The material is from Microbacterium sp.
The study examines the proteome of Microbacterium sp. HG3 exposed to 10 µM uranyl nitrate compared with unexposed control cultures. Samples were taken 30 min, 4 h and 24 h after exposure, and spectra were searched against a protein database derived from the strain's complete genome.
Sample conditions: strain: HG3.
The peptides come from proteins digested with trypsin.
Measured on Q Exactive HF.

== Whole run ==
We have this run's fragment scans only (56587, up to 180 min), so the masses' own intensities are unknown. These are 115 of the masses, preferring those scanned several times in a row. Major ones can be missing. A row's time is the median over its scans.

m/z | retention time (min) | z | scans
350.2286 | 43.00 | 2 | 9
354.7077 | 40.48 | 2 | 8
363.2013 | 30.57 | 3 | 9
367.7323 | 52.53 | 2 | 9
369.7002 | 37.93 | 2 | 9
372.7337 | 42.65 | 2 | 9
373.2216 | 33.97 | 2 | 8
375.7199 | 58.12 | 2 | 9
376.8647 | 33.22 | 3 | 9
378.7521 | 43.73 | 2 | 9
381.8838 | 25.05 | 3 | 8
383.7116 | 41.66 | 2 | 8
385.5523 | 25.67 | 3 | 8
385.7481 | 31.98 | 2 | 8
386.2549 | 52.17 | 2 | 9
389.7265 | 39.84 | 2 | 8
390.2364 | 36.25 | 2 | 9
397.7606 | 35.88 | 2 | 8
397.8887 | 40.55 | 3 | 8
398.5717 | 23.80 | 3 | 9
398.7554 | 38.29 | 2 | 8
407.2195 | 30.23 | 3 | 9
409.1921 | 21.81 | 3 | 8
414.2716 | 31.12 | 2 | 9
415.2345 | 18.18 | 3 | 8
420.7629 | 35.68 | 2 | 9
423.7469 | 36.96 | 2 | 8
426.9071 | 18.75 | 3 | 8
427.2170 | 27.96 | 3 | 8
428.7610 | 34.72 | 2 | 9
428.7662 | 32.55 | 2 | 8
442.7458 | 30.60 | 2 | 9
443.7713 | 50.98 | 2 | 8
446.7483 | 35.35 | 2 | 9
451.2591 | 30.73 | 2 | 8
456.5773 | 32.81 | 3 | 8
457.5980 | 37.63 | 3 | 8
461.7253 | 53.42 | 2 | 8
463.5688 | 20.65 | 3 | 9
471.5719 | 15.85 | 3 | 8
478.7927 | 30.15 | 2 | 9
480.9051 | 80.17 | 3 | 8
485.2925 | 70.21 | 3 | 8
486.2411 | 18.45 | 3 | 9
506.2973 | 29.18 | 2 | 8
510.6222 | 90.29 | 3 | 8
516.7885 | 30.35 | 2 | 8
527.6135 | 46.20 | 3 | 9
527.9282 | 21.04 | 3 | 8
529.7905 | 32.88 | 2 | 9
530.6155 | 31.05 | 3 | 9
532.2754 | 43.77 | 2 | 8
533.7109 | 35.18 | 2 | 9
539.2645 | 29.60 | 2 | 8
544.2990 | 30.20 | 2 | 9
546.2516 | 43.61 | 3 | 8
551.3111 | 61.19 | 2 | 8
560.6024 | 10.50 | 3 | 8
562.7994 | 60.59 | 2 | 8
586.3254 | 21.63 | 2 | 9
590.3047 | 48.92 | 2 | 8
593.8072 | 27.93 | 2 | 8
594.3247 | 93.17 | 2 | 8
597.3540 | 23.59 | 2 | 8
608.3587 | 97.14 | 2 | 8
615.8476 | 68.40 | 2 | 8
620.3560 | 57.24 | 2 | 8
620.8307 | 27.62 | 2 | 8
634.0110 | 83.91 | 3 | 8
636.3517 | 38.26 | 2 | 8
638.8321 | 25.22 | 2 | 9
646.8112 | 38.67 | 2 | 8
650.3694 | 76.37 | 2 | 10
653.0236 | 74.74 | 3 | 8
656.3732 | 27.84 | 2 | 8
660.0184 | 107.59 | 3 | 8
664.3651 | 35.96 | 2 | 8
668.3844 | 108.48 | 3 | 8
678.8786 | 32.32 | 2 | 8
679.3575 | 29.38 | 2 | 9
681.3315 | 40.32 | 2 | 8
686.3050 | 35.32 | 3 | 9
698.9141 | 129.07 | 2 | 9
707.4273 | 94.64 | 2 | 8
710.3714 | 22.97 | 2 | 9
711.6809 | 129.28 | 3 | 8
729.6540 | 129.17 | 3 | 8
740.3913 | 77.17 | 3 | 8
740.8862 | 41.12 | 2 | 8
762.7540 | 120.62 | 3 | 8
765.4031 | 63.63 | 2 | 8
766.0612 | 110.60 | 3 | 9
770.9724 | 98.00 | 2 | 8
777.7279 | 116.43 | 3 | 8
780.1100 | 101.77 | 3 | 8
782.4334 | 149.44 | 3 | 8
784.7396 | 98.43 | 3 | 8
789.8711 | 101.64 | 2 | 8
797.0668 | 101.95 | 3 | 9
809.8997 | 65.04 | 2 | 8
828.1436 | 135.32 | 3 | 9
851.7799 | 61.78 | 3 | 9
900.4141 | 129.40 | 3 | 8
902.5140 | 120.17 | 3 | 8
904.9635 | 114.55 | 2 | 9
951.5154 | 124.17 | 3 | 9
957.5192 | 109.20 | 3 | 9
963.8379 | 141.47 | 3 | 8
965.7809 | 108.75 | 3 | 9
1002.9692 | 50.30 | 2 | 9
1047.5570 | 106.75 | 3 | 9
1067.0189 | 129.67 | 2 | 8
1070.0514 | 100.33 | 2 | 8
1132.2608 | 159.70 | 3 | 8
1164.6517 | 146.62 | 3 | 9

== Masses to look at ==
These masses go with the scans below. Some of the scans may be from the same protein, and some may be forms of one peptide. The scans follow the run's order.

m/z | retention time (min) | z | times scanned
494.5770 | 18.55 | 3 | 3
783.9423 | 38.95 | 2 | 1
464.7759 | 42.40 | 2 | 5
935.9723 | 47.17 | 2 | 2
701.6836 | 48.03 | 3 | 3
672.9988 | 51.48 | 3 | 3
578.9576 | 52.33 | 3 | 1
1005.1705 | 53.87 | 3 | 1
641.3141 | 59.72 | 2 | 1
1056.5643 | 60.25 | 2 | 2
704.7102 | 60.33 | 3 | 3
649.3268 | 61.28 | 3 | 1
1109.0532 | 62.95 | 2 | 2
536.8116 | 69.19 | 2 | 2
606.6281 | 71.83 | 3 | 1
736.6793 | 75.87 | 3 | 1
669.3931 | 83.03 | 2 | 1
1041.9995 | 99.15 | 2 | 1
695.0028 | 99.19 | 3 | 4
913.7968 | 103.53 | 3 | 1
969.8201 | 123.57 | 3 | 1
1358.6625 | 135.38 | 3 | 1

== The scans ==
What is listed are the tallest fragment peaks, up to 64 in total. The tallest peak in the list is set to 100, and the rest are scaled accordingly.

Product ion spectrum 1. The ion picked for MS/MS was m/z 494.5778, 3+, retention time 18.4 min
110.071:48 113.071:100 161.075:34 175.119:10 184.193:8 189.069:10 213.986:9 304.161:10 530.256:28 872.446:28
Proposed peptide: GMVGQHGALTPEER
Probability: 90%
Source protein: Alkaline phosphatase family protein (F6W70_08885, A0AAD3ZZZ7, Microbacterium maritypicum)
Assigned peaks: y1 175.119, y2 304.161, y4 530.256, y8 872.446, b2 189.069, a2 161.075, imm(H) 110.071

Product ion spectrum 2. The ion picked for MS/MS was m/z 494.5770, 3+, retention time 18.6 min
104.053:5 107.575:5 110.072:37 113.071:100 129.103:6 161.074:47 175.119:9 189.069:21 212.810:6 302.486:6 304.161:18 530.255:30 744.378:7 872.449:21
The same precursor as scan 1 and at about the same time. Recurring here: that scan's b2, y1, y2, y4 and y8.
Proposed peptide: GMVGQHGALTPEER
Probability: 90%
Source protein: Alkaline phosphatase family protein (F6W70_08885, A0AAD3ZZZ7, Microbacterium maritypicum)
Assigned peaks: y1 175.119, y2 304.161, y4 530.255, y6 744.378, y8 872.449, b2 189.069, a2 161.074, imm(M) 104.053, imm(H) 110.072

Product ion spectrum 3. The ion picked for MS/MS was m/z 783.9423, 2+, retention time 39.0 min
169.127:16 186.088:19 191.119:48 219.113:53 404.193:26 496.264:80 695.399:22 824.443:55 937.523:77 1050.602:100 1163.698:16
Proposed peptide: AFGQILIEAKPHSR
Probability: 99%
Assigned peaks: y4 496.264, y6 695.399, y7 824.443, y8 937.523, y9 1050.602, y10 1163.698, b2 219.113, b4 404.193, a2 191.119, int. GQ 186.088

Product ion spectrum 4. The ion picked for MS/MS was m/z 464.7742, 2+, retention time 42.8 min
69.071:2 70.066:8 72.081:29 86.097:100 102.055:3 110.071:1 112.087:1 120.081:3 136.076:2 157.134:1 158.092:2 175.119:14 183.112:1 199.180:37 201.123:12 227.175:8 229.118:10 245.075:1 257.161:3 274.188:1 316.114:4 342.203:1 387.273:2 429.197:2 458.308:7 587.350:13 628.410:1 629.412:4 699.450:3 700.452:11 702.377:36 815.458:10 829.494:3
Proposed peptide: ILDEAIVR
Probability: 90%
Source protein: Inorganic diphosphatase (NMQ05_02830, A0ACD4B822, Microbacterium maritypicum)
Assigned peaks: y1 175.119, y2 274.188, y3 387.273, y4 458.308, y5 587.350, y6 702.377, y7 815.458, b2 227.175, b3 342.203, y1-NH3 158.092, y2-NH3 257.161, a2 199.180, int. LD-CO 201.123, int. LD 229.118, int. DE 245.075, int. DEA 316.114, int. LDEA 429.197, imm(V) 72.081, imm(L/I) 86.097, imm(E) 102.055, imm(R-NH3) 112.087

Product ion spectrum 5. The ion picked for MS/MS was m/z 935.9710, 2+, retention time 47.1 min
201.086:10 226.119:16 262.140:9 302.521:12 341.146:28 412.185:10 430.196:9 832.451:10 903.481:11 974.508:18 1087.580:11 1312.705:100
Proposed peptide: EATGAEPQIAAQTEIVDK
Probability: 90%
Source protein: PspA/IM30 family protein (NMQ05_11045, A0ACD4B208, Microbacterium maritypicum)
Assigned peaks: y2 262.140, y7 832.451, y8 903.481, y9 974.508, y10 1087.580, y12 1312.705, b2 201.086, b5 430.196, b4-H2O 341.146, b5-H2O 412.185, int. PQ 226.119

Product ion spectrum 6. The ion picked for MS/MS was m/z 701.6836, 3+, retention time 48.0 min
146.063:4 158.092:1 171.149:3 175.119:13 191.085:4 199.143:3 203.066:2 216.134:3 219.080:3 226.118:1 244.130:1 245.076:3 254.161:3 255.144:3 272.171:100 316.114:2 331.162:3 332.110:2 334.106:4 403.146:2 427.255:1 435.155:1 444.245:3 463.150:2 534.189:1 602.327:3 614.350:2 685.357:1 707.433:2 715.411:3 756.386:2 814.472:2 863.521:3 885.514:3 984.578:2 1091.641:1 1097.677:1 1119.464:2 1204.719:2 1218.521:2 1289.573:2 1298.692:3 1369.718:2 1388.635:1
Proposed peptide: MSDEAGGDDKLVAVLSKDPR
Probability: 99%
Source protein: Inorganic diphosphatase (NMQ05_02830, A0ACD4B822, Microbacterium maritypicum)
Assigned peaks: y1 175.119, y2 272.171, y5 602.327, y6 715.411, y7 814.472, y8 885.514, y9 984.578, y10 1097.677, b2 219.080, b3 334.106, b4 463.150, b5 534.189, b11 1119.464, b12 1218.521, b13 1289.573, b14 1388.635, y1-NH3 158.092, y2-H2O 254.161, y2-NH3 255.144, a2 191.085, a4 435.155, int. SD 203.066, int. SK 216.134, int. DK 244.130, int. DE 245.076, int. DEA 316.114, int. SKD 331.162, int. SDE 332.110, int. SDEA 403.146, int. LSKD 444.245

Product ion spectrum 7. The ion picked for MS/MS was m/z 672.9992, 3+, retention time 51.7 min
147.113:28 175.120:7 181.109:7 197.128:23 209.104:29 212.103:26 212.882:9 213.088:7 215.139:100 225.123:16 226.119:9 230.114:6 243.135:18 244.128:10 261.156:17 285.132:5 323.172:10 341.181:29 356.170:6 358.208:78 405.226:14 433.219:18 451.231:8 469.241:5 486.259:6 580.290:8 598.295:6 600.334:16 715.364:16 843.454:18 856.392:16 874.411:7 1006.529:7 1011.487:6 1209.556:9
Proposed peptide: EIAHFFEHYKDLEPNK
Probability: 99%
Source protein: Inorganic diphosphatase (NMQ05_02830, A0ACD4B822, Microbacterium maritypicum)
Assigned peaks: y1 147.113, y2 261.156, y3 358.208, y4^2 244.128, y5 600.334, y6 715.364, y7 843.454, y8 1006.529, b2 243.135, b4 451.231, b4^2 226.119, b5 598.295, b7 874.411, y3-NH3 341.181, y4-H2O 469.241, b2-H2O 225.123, b4-H2O 433.219, b5-H2O 580.290, b7-H2O 856.392, a2 215.139, int. AH-CO 181.109, int. AH 209.104, int. PN 212.103, int. HF 285.132, int. AHF 356.170, int. KDLE 486.259

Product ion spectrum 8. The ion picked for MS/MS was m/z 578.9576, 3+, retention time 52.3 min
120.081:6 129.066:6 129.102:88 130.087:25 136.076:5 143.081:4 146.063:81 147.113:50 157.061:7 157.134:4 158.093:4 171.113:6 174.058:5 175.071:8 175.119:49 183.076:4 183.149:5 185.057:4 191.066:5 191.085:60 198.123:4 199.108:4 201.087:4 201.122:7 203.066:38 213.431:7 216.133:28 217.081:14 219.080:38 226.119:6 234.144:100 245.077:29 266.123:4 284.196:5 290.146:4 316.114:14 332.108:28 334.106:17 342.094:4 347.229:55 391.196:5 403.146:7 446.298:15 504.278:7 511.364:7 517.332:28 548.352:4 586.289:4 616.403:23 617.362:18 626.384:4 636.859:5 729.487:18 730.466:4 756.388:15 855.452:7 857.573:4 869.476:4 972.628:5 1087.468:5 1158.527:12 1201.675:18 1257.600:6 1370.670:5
Compared with scan 6, this peptide measures about 368.18 Da lighter. Recurring here: scan 6's b2 and b3. Shifted by that mass: scan 6's y5 to 234.144 (y2 here), y6 to 347.229 (y3 here), y7 to 446.298 (y4 here), y8 to 517.332 (y5 here), y9 to 616.403 (y6 here).
Proposed peptide: MSDEAGGDDKLVAVLSK
Probability: 99%
Source protein: Inorganic diphosphatase (NMQ05_02830, A0ACD4B822, Microbacterium maritypicum)
Assigned peaks: y1 147.113, y2 234.144, y3 347.229, y4 446.298, y5 517.332, y6 616.403, y7 729.487, y8 857.573, y12 1201.675, y13^2 636.859, b2 219.080, b3 334.106, y1-H2O 129.102, y1-NH3 130.087, y2-H2O 216.133, a2 191.085, int. AG 129.066, int. VA 171.113, int. SD-CO 175.071, int. EA-H2O 183.076, int. SD-H2O 185.057, int. EA 201.087, int. LS 201.122, int. SD 203.066, int. DE-CO 217.081, int. DE 245.077, int. LVA 284.196, int. DEA 316.114, int. SDE 332.108, int. SDEA 403.146

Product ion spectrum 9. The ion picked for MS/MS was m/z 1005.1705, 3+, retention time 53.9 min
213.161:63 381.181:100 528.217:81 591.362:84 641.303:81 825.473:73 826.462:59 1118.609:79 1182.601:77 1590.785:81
Proposed peptide: VLLHQPHGGFGGTSSDIQTQAQLIM(ox)SM(ox)K
Probability: 90%
Source protein: ATP-dependent Clp protease proteolytic subunit (NMQ05_07515, A0ACD4B9Y4, Microbacterium maritypicum)
Assigned peaks: y3 381.181, y4 528.217, y5 641.303, y10 1182.601, b2 213.161, b5 591.362, b7 825.473, b16 1590.785

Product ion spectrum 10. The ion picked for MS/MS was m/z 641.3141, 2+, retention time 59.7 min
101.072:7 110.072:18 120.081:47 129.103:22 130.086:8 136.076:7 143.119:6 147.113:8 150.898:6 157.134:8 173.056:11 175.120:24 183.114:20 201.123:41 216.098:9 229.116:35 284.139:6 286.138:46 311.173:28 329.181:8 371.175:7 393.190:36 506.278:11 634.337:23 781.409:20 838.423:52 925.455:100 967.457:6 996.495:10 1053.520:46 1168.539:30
Proposed peptide: LDGASGFQISMR
Probability: 90%
Also possible: IDGASGFQTMVR, 5%
Different peptides fit this precursor.
Source protein: Sugar ABC transporter permease (PWF71_02385, A0AAJ5VC58, Microbacterium maritypicum)
Assigned peaks for the leading candidate: y1 175.120, y3 393.190, y4 506.278, y5 634.337, y6 781.409, y7 838.423, y8 925.455, y9 996.495, y10 1053.520, y11 1168.539, b2 229.116, b3 286.138, a2 201.123, int. DG 173.056, int. GAS 216.098, int. QIS-H2O 311.173, int. QIS 329.181, imm(Q) 101.072, imm(F) 120.081

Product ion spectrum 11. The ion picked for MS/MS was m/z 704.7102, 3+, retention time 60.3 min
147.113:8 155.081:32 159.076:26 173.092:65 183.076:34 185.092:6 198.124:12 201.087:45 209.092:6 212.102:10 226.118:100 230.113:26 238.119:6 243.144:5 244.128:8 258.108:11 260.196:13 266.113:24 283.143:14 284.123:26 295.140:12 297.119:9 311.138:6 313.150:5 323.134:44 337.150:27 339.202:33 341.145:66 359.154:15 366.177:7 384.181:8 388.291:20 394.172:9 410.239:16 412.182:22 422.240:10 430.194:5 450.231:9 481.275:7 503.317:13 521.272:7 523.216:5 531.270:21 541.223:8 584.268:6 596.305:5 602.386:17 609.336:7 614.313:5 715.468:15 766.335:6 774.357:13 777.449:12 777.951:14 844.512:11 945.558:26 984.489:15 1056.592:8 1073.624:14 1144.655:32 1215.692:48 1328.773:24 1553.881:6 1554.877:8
Compared with scan 5, this peptide measures about 241.18 Da heavier. Shared peaks include that scan's b2 and b5. Shifted by that mass: that scan's y2 to 503.317 (y4 here), y7 to 1073.624 (y9 here), y8 to 1144.655 (y10 here), y9 to 1215.692 (y11 here), y10 to 1328.773 (y12 here).
Proposed peptide: EATGAEPQIAAQTEIVDKLK
Probability: 99%
Source protein: PspA/IM30 family protein (NMQ05_11045, A0ACD4B208, Microbacterium maritypicum)
Assigned peaks: y1 147.113, y2 260.196, y3 388.291, y4 503.317, y5 602.386, y6 715.468, y7 844.512, y8 945.558, y9 1073.624, y10 1144.655, y11 1215.692, y12 1328.773, y14 1553.881, y14^2 777.449, b2 201.087, b4 359.154, b5 430.194, y9-NH3 1056.592, b2-H2O 183.076, b3-H2O 284.123, b4-H2O 341.145, b5-H2O 412.182, b6-H2O 541.223, b8-H2O 766.335, a2 173.092, int. TG 159.076, int. PQ-CO 198.124, int. QT-H2O 212.102, int. PQ 226.118, int. QT 230.113, int. DK 244.128, int. GAE 258.108, int. PQI 339.202, int. PQIA 410.239, int. PQIAA 481.275, int. PQIAAQ 609.336, y14^2 13C 777.951, y14 13C 1554.877

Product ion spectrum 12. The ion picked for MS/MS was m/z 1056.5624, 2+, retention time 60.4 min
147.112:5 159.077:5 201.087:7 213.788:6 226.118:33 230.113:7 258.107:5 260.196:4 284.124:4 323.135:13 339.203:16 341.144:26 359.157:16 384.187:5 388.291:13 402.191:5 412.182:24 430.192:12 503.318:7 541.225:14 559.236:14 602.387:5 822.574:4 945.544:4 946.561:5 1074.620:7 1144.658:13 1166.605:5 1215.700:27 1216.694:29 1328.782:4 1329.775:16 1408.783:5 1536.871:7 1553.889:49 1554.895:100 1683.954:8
The same neutral mass as scan 11, in a different charge state and at about the same time. The peaks in common include that scan's y2, y3, y4, y5, y10, y11, y12 and y14.
Proposed peptide: EATGAEPQIAAQTEIVDKLK
Probability: 99%
Source protein: PspA/IM30 family protein (NMQ05_11045, A0ACD4B208, Microbacterium maritypicum)
Assigned peaks: y1 147.112, y2 260.196, y3 388.291, y4 503.318, y5 602.387, y10 1144.658, y11 1215.700, y12 1328.782, y14 1553.889, b2 201.087, b4 359.157, b5 430.192, b6 559.236, y14-NH3 1536.871, b3-H2O 284.124, b4-H2O 341.144, b5-H2O 412.182, b6-H2O 541.225, int. TG 159.077, int. PQ 226.118, int. QT 230.113, int. GAE 258.107, int. PQI 339.203, y11 13C 1216.694

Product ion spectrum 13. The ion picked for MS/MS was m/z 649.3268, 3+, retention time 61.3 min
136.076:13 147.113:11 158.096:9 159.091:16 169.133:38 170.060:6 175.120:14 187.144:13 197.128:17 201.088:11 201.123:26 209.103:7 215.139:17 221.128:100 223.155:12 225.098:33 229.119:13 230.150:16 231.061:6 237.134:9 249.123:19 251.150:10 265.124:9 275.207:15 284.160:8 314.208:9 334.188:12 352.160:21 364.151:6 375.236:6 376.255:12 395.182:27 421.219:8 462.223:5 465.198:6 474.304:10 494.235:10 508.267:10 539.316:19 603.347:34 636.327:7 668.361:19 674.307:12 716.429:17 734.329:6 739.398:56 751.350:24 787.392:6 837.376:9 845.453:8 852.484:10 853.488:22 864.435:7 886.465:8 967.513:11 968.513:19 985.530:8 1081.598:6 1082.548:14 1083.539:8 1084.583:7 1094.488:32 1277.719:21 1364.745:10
Proposed peptide: WAHIQDIDDIAEYTKK
Probability: 99%
Source protein: Inorganic diphosphatase (NMQ05_02830, A0ACD4B822, Microbacterium maritypicum)
Assigned peaks: y1 147.113, y2 275.207, y3 376.255, y4 539.316, y5 668.361, y6 739.398, y7 852.484, y8 967.513, b3 395.182, b4 508.267, b5 636.327, b6 751.350, b7 864.435, b9 1094.488, b6-NH3 734.329, int. AEY 364.151, int. AEYT 465.198, int. HIQD 494.235, imm(Y) 136.076, imm(W) 159.091
Likely co-fragmented peptide: TFPVHSPVIDHIEVVTR, charge 3, m/z 649.35; its peaks: y1 175.120, b2 249.123, y3 375.236, y4 474.304, y5 603.347, y6 716.429, y7 853.488, y8 968.513, y9 1081.598, y11 1277.719, y12 1364.745

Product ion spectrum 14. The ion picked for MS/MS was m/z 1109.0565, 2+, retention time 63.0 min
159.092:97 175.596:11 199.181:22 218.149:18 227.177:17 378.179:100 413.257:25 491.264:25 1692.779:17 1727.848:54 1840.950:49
Proposed peptide: IIWLGSEVRDENANEIC(cam)AK
Probability: 90%
Source protein: ATP-dependent Clp protease proteolytic subunit (NMQ05_07515, A0ACD4B9Y4, Microbacterium maritypicum)
Assigned peaks: y2 218.149, y3 378.179, y4 491.264, b2 227.177, b3 413.257, a2 199.181, imm(W) 159.092

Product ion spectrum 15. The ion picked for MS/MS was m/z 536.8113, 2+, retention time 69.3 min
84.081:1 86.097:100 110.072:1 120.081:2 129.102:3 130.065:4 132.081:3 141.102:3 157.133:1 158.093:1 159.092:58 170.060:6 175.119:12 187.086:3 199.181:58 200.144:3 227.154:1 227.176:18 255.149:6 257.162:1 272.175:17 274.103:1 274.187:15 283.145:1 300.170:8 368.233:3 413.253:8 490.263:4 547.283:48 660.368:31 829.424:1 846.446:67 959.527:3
Proposed peptide: IIWLGSEVR
Probability: 99%
Source protein: ATP-dependent Clp protease proteolytic subunit (NMQ05_07515, A0ACD4B9Y4, Microbacterium maritypicum)
Assigned peaks: y1 175.119, y2 274.187, y4 490.263, y5 547.283, y6 660.368, y7 846.446, y8 959.527, b2 227.176, b3 413.253, y1-NH3 158.093, y2-NH3 257.162, y7-NH3 829.424, a2 199.181, int. IW-CO 272.175, int. GSE 274.103, int. IW 300.170, imm(L/I) 86.097, imm(W) 159.092

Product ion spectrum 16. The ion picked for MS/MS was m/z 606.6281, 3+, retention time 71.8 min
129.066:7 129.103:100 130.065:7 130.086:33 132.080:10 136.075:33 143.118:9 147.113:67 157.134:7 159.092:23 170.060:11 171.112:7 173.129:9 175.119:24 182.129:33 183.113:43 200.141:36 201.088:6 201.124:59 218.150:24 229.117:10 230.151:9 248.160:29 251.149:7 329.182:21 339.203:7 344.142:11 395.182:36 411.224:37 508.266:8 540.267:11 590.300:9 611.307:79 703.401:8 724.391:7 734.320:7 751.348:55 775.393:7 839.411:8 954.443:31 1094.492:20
Against scan 13, the neutral mass is about 128.10 Da lighter. Recurring here: scan 13's b3, b4, b6, b9 and y1. Shifted by that mass: that scan's y3 to 248.160 (y2 here), y4 to 411.224 (y3 here), y5 to 540.267 (y4 here), y6 to 611.307 (y5 here), y7 to 724.391 (y6 here).
Proposed peptide: WAHIQDIDDIAEYTK
Probability: 99%
Source protein: Inorganic diphosphatase (NMQ05_02830, A0ACD4B822, Microbacterium maritypicum)
Assigned peaks: y1 147.113, y2 248.160, y3 411.224, y4 540.267, y5 611.307, y6 724.391, y7 839.411, y8 954.443, b3 395.182, b4 508.266, b6 751.348, b9 1094.492, y1-H2O 129.103, y1-NH3 130.086, y2-H2O 230.151, b6-NH3 734.320, int. AE 201.088, int. DI-CO 201.124, int. DI 229.117, int. HI 251.149, imm(Y) 136.075, imm(W) 159.092

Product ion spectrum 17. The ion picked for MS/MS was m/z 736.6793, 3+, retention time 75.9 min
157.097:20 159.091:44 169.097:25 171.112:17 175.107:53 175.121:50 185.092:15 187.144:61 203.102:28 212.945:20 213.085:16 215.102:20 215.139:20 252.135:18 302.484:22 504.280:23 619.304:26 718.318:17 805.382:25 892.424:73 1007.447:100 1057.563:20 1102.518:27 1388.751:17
Proposed peptide: VDVPHDGPVDAVDSWDELSR
Probability: 90%
Assigned peaks: y1 175.121, y4 504.280, y5 619.304, y6 805.382, y7 892.424, y8 1007.447, b2 215.102, b11 1102.518, int. AV 171.112, imm(W) 159.091

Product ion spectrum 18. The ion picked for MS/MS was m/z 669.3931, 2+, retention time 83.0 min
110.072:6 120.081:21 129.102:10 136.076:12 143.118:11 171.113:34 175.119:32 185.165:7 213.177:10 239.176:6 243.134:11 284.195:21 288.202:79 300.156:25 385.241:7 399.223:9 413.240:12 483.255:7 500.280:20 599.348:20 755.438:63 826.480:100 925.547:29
Proposed peptide: LGLEVAGVVPDIR
Probability: 99%
Assigned peaks: y1 175.119, y2 288.202, y4 500.280, y5 599.348, y7 755.438, y8 826.480, y9 925.547, b2 171.113, b3 284.195, b4 413.240, y4-NH3 483.255, a2 143.118, a4 385.241, int. LE 243.134, int. GLE 300.156, int. GLEV 399.223

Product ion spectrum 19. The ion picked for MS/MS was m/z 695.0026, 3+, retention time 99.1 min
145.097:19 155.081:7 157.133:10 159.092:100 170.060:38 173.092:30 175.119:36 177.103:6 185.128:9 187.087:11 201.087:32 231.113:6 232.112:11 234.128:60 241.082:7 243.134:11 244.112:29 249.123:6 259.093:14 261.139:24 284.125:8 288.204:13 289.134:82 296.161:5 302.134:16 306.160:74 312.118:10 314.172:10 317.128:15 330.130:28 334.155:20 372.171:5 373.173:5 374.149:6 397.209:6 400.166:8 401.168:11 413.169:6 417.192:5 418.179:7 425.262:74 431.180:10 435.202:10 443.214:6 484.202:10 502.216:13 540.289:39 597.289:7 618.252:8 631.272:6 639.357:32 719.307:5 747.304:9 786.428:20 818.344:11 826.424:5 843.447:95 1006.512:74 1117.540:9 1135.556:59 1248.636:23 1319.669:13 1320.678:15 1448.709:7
Proposed peptide: WFTAEEALEYGFVDHIR
Probability: 99%
Source protein: ATP-dependent Clp protease proteolytic subunit (NMQ05_07515, A0ACD4B9Y4, Microbacterium maritypicum)
Assigned peaks: y1 175.119, y2 288.204, y3 425.262, y4 540.289, y5 639.357, y6 786.428, y7 843.447, y8 1006.512, y9 1135.556, y10 1248.636, y11 1319.669, y12 1448.709, b2 334.155, b3 435.202, y7-NH3 826.424, y9-H2O 1117.540, b3-H2O 417.192, a2 306.160, int. TA-CO 145.097, int. TA-H2O 155.081, int. AL-CO 157.133, int. TA 173.092, int. AL 185.128, int. AE 201.087, int. FT-H2O 231.113, int. EE-H2O 241.082, int. LE 243.134, int. FT 249.123, int. EE 259.093, int. TAE-H2O 284.125, int. EAL-H2O 296.161, int. TAE 302.134, int. AEE-H2O 312.118, int. EAL 314.172, int. AEE 330.130, int. AEEA 401.168, int. TAEE 431.180, int. EEAL 443.214, imm(W) 159.092, y11 13C 1320.678

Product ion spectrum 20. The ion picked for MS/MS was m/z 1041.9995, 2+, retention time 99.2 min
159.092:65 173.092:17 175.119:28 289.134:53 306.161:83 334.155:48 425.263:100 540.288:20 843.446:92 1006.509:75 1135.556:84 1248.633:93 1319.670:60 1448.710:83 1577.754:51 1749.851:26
The same neutral mass as scan 19, in a different charge state and at about the same time. Recurring here: that scan's y3, y4, y7, y8, y9, y10, y11 and y12.
Proposed peptide: WFTAEEALEYGFVDHIR
Probability: 99%
Source protein: ATP-dependent Clp protease proteolytic subunit (NMQ05_07515, A0ACD4B9Y4, Microbacterium maritypicum)
Assigned peaks: y1 175.119, y3 425.263, y4 540.288, y7 843.446, y8 1006.509, y9 1135.556, y10 1248.633, y11 1319.670, y12 1448.710, y13 1577.754, y15 1749.851, b2 334.155, a2 306.161, int. TA 173.092, imm(W) 159.092

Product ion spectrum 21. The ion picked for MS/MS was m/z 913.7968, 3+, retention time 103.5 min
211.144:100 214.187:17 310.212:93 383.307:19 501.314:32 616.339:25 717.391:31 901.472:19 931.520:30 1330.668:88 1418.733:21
Proposed peptide: FLQHFDLLTYEAGAEATLTDGVAVR isolated at M+2
Probability: 50%
Also possible: FLQ(deam)HFDLLTYEAGAEATLTDGVAVR isolated at M+1, 5%
Deamidation and a 13C precursor both add about 1 Da.
Assigned peaks for the leading candidate: y5 501.314, y6 616.339, y7 717.391, y9 931.520, b7 901.472

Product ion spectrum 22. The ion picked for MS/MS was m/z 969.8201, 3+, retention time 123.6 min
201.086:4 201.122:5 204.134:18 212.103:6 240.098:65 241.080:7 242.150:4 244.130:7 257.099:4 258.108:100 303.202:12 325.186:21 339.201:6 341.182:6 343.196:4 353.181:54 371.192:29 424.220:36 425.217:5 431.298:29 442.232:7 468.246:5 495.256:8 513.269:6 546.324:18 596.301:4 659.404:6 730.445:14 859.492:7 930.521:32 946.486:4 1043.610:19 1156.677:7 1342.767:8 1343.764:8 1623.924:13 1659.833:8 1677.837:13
Proposed peptide: QELAASSIDAQFNALEDVGELTEVEAR isolated at M+2
Probability: 50%
Source protein: a variant or close relative of PspA/IM30 family protein (NMQ05_11045, A0ACD4B208, Microbacterium maritypicum), if the peptide is right
Assigned peaks: y8 946.486, b2 258.108, b3 371.192, b4 442.232, b5 513.269, b2-H2O 240.098, b2-NH3 241.080, b3-H2O 353.181, b4-H2O 424.220, b5-H2O 495.256, a3 343.196, int. EA 201.086, int. SI 201.122

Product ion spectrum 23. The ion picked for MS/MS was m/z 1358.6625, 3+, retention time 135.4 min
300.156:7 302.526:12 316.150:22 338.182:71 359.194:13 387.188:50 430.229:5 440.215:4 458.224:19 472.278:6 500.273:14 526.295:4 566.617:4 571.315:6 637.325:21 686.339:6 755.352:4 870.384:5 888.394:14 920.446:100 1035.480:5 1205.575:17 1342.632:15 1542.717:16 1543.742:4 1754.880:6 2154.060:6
Proposed peptide: ISDALADSDISSSVSAALEETSAVLVAEHGLDPADLADYR
Probability: 90%
Assigned peaks: y2 338.182, y5 637.325, y8 920.446, y9 1035.480, y11 1205.575, y12 1342.632, y14 1542.717, y16 1754.880, b3 316.150, b4 387.188, b5 500.273, b6 571.315, b7 686.339, b9 888.394, b8-H2O 755.352, b9-H2O 870.384, a4 359.194, a5 472.278, int. DAL 300.156

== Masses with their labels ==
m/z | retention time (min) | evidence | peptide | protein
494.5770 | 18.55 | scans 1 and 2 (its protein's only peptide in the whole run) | GMVGQHGALTPEER | Alkaline phosphatase family protein (A0AAD3ZZZ7) (rests on one peptide)
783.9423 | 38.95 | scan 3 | AFGQILIEAKPHSR | -
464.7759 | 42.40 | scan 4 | ILDEAIVR | Inorganic diphosphatase (A0ACD4B822)
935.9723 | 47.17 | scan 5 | EATGAEPQIAAQTEIVDK | PspA/IM30 family protein (A0ACD4B208)
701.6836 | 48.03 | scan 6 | MSDEAGGDDKLVAVLSKDPR | Inorganic diphosphatase (A0ACD4B822)
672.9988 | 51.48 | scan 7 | EIAHFFEHYKDLEPNK | Inorganic diphosphatase (A0ACD4B822)
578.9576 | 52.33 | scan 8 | MSDEAGGDDKLVAVLSK | Inorganic diphosphatase (A0ACD4B822)
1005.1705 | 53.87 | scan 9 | VLLHQPHGGFGGTSSDIQTQAQLIM(ox)SM(ox)K | ATP-dependent Clp protease proteolytic subunit (A0ACD4B9Y4)
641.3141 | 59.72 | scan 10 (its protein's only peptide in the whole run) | LDGASGFQISMR | Sugar ABC transporter permease (A0AAJ5VC58) (rests on one peptide)
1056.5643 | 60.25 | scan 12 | EATGAEPQIAAQTEIVDKLK | PspA/IM30 family protein (A0ACD4B208)
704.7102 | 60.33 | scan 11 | EATGAEPQIAAQTEIVDKLK | PspA/IM30 family protein (A0ACD4B208)
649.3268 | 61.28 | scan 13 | WAHIQDIDDIAEYTKK | Inorganic diphosphatase (A0ACD4B822)
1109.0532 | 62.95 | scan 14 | IIWLGSEVRDENANEIC(cam)AK | ATP-dependent Clp protease proteolytic subunit (A0ACD4B9Y4)
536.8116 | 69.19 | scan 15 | IIWLGSEVR | ATP-dependent Clp protease proteolytic subunit (A0ACD4B9Y4)
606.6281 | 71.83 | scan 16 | WAHIQDIDDIAEYTK | Inorganic diphosphatase (A0ACD4B822)
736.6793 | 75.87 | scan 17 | VDVPHDGPVDAVDSWDELSR | -
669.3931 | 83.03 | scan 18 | LGLEVAGVVPDIR | -
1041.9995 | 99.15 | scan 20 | WFTAEEALEYGFVDHIR | ATP-dependent Clp protease proteolytic subunit (A0ACD4B9Y4)
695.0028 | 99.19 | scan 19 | WFTAEEALEYGFVDHIR | ATP-dependent Clp protease proteolytic subunit (A0ACD4B9Y4)
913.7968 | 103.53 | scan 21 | FLQHFDLLTYEAGAEATLTDGVAVR isolated at M+2 (uncertain) | -
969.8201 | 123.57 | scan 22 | QELAASSIDAQFNALEDVGELTEVEAR isolated at M+2 (uncertain) | a variant or close relative of PspA/IM30 family protein (A0ACD4B208), if the peptide is right
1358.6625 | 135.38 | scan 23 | ISDALADSDISSSVSAALEETSAVLVAEHGLDPADLADYR | -

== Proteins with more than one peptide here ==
- Scans 4, 6, 7, 8, 13 and 16: 6 peptides of Inorganic diphosphatase (NMQ05_02830, A0ACD4B822, Microbacterium maritypicum). These scans cover residues 83-134 and 150-157 of its 163 residues.
- Scans 5, 11 and 12: 2 peptides of PspA/IM30 family protein (NMQ05_11045, A0ACD4B208, Microbacterium maritypicum). These scans cover residues 117-136 of its 247 residues. Scan 22 may belong here too.
- Scans 9, 14, 15, 19 and 20: 4 peptides of ATP-dependent Clp protease proteolytic subunit (NMQ05_07515, A0ACD4B9Y4, Microbacterium maritypicum). These scans cover residues 20-38, 111-138 and 165-181 of its 198 residues.